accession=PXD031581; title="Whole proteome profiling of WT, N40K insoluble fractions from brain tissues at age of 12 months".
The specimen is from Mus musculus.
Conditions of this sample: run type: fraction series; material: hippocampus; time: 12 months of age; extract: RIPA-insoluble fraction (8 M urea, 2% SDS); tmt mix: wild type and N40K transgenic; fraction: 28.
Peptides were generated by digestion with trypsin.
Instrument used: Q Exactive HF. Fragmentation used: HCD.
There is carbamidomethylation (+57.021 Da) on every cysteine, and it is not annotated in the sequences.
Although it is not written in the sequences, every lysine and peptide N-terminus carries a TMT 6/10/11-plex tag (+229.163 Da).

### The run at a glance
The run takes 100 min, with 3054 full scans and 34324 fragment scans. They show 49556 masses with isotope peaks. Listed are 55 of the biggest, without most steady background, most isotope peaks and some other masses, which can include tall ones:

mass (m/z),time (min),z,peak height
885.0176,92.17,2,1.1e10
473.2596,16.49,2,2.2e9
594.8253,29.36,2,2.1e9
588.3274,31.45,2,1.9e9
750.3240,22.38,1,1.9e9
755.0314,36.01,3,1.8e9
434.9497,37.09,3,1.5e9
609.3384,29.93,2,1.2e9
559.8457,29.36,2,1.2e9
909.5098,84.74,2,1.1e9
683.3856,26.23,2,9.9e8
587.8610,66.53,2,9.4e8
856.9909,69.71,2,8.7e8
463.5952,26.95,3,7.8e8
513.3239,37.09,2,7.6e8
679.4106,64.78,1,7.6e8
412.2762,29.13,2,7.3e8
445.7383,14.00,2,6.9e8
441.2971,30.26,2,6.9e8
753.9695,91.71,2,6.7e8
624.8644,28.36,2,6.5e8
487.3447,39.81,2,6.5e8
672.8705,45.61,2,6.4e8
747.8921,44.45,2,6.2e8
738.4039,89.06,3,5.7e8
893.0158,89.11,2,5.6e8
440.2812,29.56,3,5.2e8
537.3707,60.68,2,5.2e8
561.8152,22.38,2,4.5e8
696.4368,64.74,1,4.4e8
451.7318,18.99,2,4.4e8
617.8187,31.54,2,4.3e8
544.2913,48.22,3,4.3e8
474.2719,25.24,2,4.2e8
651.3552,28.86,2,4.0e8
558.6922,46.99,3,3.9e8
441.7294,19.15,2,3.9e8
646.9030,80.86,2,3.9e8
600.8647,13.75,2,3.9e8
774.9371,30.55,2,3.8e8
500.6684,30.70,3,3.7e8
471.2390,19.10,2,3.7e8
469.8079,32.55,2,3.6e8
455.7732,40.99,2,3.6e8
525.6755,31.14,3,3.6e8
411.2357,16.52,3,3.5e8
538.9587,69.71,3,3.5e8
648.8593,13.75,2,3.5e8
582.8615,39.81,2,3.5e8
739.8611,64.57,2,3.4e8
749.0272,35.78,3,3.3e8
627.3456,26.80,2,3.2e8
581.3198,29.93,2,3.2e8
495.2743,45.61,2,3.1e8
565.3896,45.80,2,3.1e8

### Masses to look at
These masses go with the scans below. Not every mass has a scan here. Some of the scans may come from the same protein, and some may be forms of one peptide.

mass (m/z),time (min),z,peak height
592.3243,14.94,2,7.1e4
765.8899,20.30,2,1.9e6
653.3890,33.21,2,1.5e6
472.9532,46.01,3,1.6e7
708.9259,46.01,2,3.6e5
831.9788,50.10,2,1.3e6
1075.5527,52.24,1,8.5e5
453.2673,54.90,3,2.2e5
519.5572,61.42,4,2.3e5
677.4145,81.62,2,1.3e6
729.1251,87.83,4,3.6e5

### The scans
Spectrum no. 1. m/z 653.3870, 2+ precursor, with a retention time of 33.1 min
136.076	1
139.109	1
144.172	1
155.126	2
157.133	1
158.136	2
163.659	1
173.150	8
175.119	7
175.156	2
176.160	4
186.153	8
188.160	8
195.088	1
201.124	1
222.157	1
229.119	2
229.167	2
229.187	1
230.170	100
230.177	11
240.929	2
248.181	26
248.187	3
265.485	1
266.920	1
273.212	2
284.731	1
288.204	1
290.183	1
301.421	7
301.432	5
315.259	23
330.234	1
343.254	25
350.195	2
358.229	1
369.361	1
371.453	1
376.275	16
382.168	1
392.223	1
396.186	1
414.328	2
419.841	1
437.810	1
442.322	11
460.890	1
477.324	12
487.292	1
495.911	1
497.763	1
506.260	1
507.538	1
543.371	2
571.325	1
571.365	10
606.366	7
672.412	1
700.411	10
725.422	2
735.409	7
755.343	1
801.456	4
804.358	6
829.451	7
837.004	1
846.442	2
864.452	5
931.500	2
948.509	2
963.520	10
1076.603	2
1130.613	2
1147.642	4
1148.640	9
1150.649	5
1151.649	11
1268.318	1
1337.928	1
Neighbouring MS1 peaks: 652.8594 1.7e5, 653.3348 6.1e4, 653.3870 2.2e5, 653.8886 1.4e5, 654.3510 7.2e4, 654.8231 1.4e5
Explained peaks:
376.275	y1 +K
477.324	y2 +T
606.366	y3 +E
735.409	y4 +E
864.452	y5 +E
963.520	y6 +V
343.254	b1 +I
442.322	b2 +V
571.365	b3 +E
700.411	b4 +E
829.451	b5 +E
846.442	y5-H2O
315.259	a1
414.328	a2
543.371	a3
672.412	a4
801.456	a5
230.170	tag ion
Best candidate: IVEEETK
Assignment confidence: very high
Source protein: Microfibrillar-associated protein 1A (Mfap1a, C0HKD8)

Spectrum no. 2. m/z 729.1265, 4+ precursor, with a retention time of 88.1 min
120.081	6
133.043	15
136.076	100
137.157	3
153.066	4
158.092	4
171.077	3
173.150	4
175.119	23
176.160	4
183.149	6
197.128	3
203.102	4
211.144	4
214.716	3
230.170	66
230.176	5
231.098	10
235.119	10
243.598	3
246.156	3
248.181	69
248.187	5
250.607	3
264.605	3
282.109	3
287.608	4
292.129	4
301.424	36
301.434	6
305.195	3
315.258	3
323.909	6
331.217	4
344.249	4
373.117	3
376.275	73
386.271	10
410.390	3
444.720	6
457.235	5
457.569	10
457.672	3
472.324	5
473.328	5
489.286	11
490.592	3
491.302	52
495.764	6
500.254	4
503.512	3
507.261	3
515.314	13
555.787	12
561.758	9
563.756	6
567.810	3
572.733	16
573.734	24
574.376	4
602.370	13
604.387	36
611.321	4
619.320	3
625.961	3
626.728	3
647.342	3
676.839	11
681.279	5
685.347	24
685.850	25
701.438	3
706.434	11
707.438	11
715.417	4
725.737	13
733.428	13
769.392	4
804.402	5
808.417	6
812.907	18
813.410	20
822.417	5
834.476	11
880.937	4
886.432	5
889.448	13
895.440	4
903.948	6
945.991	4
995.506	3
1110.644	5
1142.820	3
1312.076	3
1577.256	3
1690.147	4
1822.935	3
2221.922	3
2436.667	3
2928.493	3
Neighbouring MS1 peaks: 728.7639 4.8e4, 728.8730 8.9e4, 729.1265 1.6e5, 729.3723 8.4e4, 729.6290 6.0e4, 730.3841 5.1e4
Explained peaks:
376.275	y1 +K
491.302	y2 +D
246.156	y2(2+)
604.387	y3 +L
733.428	y4 +E
834.476	y5 +T
386.271	b1 +R
515.314	b2 +E
685.347	b9(2+)
457.235	b9(3+)
715.417	y4-H2O
619.320	b8-NH3(2+)
676.839	b9-NH3(2+)
769.392	b11-H2O(2+)
812.907	b12-H2O(2+)
133.043	imm. C(cam)
136.076	imm. Y
230.170	tag ion
457.569	b9(3+)+i
685.850	b9(2+)+i
813.410	b12-H2O(2+)+i
Best candidate: REPREEVEDVSSYLCTELDK isolated at M+1
Assignment confidence: high
Source protein: C-Jun-amino-terminal kinase-interacting protein 3 (Mapk8ip3, Q9ESN9)

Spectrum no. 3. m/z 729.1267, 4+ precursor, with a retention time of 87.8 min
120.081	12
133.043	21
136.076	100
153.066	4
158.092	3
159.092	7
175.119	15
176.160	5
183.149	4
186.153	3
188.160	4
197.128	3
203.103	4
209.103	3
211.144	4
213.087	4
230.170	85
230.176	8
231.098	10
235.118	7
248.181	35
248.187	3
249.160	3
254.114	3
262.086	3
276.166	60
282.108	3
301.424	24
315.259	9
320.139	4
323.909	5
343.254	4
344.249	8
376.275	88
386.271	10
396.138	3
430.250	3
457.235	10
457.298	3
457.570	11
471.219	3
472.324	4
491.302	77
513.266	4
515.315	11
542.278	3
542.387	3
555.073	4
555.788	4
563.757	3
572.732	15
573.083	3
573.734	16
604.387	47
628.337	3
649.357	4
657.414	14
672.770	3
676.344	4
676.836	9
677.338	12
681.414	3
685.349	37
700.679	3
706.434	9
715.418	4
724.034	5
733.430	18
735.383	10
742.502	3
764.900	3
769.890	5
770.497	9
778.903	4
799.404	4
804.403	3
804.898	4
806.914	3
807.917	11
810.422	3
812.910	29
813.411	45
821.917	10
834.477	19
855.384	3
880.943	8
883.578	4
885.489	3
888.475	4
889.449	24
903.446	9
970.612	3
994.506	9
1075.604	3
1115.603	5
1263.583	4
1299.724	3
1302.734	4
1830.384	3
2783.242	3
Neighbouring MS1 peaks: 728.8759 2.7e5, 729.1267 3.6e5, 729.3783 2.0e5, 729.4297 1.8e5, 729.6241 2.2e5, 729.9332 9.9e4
Explained peaks:
376.275	y1 +K
491.302	y2 +D
604.387	y3 +L
733.430	y4 +E
834.477	y5 +T
994.506	y6 +C
386.271	b1 +R
515.315	b2 +E
685.349	b9(2+)
457.235	b9(3+)
821.917	b12(2+) +VSS
903.446	b13(2+) +Y
715.418	y4-H2O
676.344	b9-H2O(2+)
676.836	b9-NH3(2+)
769.890	b11-NH3(2+)
812.910	b12-H2O(2+)
203.103	TE-CO internal
213.087	TE-H2O internal
231.098	TE internal
262.086	CT internal
133.043	imm. C(cam)
136.076	imm. Y
230.170	tag ion
457.570	b9(3+)+i
677.338	b9-NH3(2+)+i
813.411	b12-H2O(2+)+i
Best candidate: REPREEVEDVSSYLCTELDK isolated at M+1
Assignment confidence: very high
Source protein: C-Jun-amino-terminal kinase-interacting protein 3 (Mapk8ip3, Q9ESN9)

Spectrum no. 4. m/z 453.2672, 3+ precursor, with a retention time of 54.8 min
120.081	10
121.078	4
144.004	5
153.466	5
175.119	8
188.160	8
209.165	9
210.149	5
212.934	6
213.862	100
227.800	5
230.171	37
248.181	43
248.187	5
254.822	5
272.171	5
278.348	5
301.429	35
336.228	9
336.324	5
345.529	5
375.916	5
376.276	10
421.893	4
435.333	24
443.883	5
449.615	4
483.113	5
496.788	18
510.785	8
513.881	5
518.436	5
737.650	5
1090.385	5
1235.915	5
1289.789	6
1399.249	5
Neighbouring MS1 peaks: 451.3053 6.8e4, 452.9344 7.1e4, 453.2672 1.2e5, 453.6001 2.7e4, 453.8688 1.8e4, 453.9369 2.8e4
Explained peaks: -
Best candidate: none found

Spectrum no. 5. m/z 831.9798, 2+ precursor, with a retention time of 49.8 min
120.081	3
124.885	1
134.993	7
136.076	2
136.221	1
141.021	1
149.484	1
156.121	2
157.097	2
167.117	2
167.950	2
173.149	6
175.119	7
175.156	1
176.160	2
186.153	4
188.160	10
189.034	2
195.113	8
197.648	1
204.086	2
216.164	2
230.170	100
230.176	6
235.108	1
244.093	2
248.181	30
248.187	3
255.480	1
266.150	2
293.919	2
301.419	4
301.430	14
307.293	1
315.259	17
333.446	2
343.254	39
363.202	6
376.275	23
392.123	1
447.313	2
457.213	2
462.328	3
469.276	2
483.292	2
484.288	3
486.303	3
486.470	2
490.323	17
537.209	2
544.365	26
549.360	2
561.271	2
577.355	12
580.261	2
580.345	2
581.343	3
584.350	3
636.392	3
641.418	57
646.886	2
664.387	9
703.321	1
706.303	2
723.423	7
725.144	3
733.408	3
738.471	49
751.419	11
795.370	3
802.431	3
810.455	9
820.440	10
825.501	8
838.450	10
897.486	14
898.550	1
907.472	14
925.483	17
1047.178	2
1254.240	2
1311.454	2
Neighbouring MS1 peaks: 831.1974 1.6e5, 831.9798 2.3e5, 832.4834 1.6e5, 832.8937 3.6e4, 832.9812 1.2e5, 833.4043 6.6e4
Explained peaks:
376.275	y1 +K
447.313	y2 +A
544.365	y3 +P
641.418	y4 +P
738.471	y5 +P
825.501	y6 +S
343.254	b1 +L
490.323	b2 +F
577.355	b3 +S
664.387	b4 +S
751.419	b5 +S
838.450	b6 +S
925.483	b7 +S
733.408	b5-H2O
820.440	b6-H2O
907.472	b7-H2O
315.259	a1
462.328	a2
549.360	a3
636.392	a4
723.423	a5
810.455	a6
897.486	a7
167.117	PP-CO internal
195.113	PP internal
235.108	FS internal
266.150	PPA internal
363.202	PPPA internal
120.081	imm. F
230.170	tag ion
Best candidate: LFSSSSSPPPAK
Assignment confidence: very high
Source protein: C-Jun-amino-terminal kinase-interacting protein 3 (Mapk8ip3, Q9ESN9)

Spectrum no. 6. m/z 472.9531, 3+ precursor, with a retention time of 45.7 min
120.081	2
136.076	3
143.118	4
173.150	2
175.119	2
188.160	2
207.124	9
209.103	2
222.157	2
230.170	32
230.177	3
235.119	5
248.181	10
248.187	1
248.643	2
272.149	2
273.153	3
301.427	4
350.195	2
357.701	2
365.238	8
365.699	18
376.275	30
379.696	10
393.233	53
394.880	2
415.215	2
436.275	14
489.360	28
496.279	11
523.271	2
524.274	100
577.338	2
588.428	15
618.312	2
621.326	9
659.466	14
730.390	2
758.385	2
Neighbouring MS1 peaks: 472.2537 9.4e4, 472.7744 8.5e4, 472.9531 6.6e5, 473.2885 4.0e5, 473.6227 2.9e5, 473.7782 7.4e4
Explained peaks:
376.275	y1 +K
489.360	y2 +L
588.428	y3 +V
659.466	y4 +A
393.233	b1 +Y
524.274	b2 +M
621.326	b3 +P
758.385	b4 +H
379.696	b4(2+)
415.215	b5(2+) +A
365.238	a1
496.279	a2
730.390	a4
207.124	PH-CO internal
209.103	HA internal
235.119	PH internal
136.076	imm. Y
230.170	tag ion
Best candidate: YMPHAVLK
Assignment confidence: very high
Source protein: Pre-mRNA-processing-splicing factor 8 (Prpf8, Q99PV0)

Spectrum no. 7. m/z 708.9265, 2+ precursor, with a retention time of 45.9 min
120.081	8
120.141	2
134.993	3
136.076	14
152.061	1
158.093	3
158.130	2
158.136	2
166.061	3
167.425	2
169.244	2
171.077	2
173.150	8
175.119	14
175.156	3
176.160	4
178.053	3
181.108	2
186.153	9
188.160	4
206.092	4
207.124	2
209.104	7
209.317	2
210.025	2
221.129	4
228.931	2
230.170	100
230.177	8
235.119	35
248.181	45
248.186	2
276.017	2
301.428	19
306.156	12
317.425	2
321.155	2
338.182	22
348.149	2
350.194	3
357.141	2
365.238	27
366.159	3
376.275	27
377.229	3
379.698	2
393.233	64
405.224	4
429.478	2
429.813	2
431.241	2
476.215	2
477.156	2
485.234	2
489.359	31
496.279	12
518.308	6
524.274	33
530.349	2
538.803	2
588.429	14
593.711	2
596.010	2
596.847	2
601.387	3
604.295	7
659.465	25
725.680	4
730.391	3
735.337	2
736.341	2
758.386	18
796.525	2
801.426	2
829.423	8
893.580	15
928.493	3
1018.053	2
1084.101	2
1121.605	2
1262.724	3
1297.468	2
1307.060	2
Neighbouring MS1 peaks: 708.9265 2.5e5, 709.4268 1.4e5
Same neutral mass as scan 6, at another charge and at about the same time. Shared peaks include scan 6's b1, b2, b4, b4(2+), y1, y2, y3 and y4.
Explained peaks:
376.275	y1 +K
489.359	y2 +L
588.429	y3 +V
659.465	y4 +A
796.525	y5 +H
893.580	y6 +P
393.233	b1 +Y
524.274	b2 +M
758.386	b4 +PH
379.698	b4(2+)
829.423	b5 +A
928.493	b6 +V
365.238	a1
496.279	a2
730.391	a4
801.426	a5
181.108	HA-CO internal
207.124	PH-CO internal
209.104	HA internal
235.119	PH internal
306.156	PHA internal
366.159	MPH internal
405.224	PHAV internal
518.308	PHAVL internal
136.076	imm. Y
230.170	tag ion
Best candidate: YMPHAVLK
Assignment confidence: very high
Source protein: Pre-mRNA-processing-splicing factor 8 (Prpf8, Q99PV0)

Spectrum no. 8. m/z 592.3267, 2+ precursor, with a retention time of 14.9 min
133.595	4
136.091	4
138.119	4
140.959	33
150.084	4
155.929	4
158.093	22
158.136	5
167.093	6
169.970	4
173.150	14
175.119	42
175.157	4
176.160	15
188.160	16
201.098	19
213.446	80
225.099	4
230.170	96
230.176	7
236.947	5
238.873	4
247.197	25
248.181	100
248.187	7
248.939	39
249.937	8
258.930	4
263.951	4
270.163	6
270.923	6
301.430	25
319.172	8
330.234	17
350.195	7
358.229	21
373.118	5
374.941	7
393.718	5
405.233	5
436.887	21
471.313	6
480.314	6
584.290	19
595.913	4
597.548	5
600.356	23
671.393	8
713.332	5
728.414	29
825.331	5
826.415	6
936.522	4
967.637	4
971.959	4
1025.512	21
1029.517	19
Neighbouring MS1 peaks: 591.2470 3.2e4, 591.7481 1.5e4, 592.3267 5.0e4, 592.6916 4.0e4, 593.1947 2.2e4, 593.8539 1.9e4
Explained peaks:
175.119	y1 +R
319.172	y3 +SG
584.290	y6 +AGH
713.332	y7 +E
826.415	y8 +L
358.229	b1 +Q
471.313	b2 +L
600.356	b3 +E
671.393	b4 +A
728.414	b5 +G
158.093	y1-NH3
330.234	a1
230.170	tag ion
Best candidate: QLEAGHSGR
Assignment confidence: high
Source protein: Dual serine/threonine and tyrosine protein kinase (Dstyk, Q6XUX1)

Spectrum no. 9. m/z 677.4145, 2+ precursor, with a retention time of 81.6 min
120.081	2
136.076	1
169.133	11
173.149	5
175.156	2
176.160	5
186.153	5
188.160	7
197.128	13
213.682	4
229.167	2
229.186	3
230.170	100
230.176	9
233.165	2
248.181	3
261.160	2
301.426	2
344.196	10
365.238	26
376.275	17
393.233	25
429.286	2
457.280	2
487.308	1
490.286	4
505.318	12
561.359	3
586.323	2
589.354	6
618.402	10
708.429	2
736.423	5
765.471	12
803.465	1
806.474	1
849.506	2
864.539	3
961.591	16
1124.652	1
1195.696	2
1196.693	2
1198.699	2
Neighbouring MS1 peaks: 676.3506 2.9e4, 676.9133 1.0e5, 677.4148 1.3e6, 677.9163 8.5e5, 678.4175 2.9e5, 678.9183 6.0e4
Explained peaks:
376.275	y1 +K
505.318	y2 +E
618.402	y3 +L
765.471	y4 +F
864.539	y5 +V
961.591	y6 +P
393.233	b1 +Y
490.286	b2 +P
589.354	b3 +V
736.423	b4 +F
849.506	b5 +L
487.308	y2-H2O
365.238	a1
561.359	a3
708.429	a4
169.133	PV-CO internal
197.128	PV internal
233.165	FL-CO internal
261.160	FL internal
344.196	PVF internal
457.280	PVFL internal
586.323	PVFLE internal
120.081	imm. F
136.076	imm. Y
230.170	tag ion
Best candidate: YPVFLEK
Assignment confidence: very high
Source protein: 26S proteasome non-ATPase regulatory subunit 5 (Psmd5, Q8BJY1)

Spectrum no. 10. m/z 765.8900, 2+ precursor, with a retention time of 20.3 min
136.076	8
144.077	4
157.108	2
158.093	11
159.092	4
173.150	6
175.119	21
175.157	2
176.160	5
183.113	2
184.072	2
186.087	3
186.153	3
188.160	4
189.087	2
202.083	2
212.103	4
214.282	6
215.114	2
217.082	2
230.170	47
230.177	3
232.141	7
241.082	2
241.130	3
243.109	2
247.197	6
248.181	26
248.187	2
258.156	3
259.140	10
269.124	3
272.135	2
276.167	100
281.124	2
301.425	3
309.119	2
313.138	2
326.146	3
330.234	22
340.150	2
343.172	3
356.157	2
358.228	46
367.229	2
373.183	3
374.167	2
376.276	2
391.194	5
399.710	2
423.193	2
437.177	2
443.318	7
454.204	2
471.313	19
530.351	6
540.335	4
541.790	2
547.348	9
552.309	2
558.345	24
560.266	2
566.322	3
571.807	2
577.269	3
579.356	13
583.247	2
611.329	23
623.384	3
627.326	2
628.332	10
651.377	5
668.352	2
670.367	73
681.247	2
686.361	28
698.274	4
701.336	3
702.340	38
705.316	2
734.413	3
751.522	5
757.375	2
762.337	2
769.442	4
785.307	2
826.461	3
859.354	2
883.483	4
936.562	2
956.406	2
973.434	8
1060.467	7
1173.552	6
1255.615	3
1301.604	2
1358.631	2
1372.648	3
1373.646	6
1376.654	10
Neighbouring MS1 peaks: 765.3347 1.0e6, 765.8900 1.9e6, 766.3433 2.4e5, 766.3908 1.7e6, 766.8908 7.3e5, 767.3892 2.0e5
Explained peaks:
175.119	y1 +R
276.167	y2 +T
391.194	y3 +D
705.316	y6 +GQE
762.337	y7 +G
973.434	y9 +PN
1060.467	y10 +S
1173.552	y11 +L
358.228	b1 +Q
471.313	b2 +L
558.345	b3 +S
769.442	b5 +PN
826.461	b6 +G
883.483	b7 +G
1255.615	b10 +QED
157.108	y1-H2O
158.093	y1-NH3
258.156	y2-H2O
259.140	y2-NH3
373.183	y3-H2O
374.167	y3-NH3
859.354	y8-NH3
956.406	y9-NH3
540.335	b3-H2O
330.234	a1
443.318	a2
530.351	a3
757.375	precursor-NH3(2+)
186.087	GQ internal
189.087	DT-CO internal
212.103	PN internal
217.082	DT internal
243.109	GGQ internal
269.124	PNG internal
326.146	PNGG internal
356.157	SPNG internal
454.204	PNGGQ internal
583.247	PNGGQE internal
230.170	tag ion
Best candidate: QLSPNGGQEDTR
Assignment confidence: very high
Source protein: C-Jun-amino-terminal kinase-interacting protein 3 (Mapk8ip3, Q9ESN9)

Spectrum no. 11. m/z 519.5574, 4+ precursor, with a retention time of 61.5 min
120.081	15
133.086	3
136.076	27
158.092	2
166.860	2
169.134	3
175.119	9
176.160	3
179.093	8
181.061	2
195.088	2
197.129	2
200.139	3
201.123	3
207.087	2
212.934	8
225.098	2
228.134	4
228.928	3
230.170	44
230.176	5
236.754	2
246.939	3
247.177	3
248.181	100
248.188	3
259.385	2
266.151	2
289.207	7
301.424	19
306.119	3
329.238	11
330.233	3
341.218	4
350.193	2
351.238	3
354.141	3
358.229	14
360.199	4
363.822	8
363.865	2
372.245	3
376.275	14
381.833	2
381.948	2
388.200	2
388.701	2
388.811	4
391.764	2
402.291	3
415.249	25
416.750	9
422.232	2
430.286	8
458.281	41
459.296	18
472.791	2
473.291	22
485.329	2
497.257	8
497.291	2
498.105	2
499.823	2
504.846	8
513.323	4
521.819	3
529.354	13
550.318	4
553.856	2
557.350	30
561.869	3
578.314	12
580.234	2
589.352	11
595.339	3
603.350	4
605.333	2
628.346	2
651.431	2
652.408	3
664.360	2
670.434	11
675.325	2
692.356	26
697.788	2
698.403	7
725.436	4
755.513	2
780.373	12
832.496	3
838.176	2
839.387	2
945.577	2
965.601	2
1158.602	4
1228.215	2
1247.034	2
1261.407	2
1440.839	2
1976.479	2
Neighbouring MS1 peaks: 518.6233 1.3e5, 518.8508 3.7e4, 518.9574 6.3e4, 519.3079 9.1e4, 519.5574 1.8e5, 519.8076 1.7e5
Explained peaks:
376.275	y1 +K
391.764	y4(2+) +IHR
504.846	y6(2+) +LL
561.869	y7(2+) +N
358.229	b1 +Q
415.249	b2 +G
578.314	b3 +Y
692.356	b4 +N
839.387	b5 +M[Oxidation]
652.408	y3-NH3
675.325	b4-NH3
330.233	a1
550.318	a3
664.360	a4
136.076	imm. Y
230.170	tag ion
Best candidate: QGYNM[Oxidation]LNLLIHRK isolated at M+1
Assignment confidence: very high
Source protein: Pre-mRNA-processing-splicing factor 8 (Prpf8, Q99PV0)

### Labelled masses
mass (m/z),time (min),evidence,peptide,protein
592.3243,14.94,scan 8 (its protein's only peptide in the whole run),QLEAGHSGR,Dstyk (rests on one peptide)
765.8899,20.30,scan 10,QLSPNGGQEDTR,Mapk8ip3
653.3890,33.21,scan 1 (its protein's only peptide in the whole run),IVEEETK,Mfap1a (rests on one peptide)
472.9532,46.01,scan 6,YMPHAVLK,Prpf8
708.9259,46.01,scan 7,YMPHAVLK,Prpf8
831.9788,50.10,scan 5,LFSSSSSPPPAK,Mapk8ip3
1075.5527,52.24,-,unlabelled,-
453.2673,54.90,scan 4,unlabelled,-
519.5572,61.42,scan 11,QGYNM[Oxidation]LNLLIHRK isolated at M+1,Prpf8
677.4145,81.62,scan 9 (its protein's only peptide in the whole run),YPVFLEK,Psmd5 (rests on one peptide)
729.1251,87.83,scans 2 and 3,REPREEVEDVSSYLCTELDK isolated at M+1,Mapk8ip3

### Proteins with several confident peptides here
- Scans 2, 3, 5 and 10: 3 peptides of C-Jun-amino-terminal kinase-interacting protein 3 (Mapk8ip3, Q9ESN9). These scans cover residues 496-515, 580-591 and 675-686 of its 1337 residues.
- Scans 6, 7 and 11: 2 peptides of Pre-mRNA-processing-splicing factor 8 (Prpf8, Q99PV0). These scans cover residues 94-101 and 499-511 of its 2335 residues.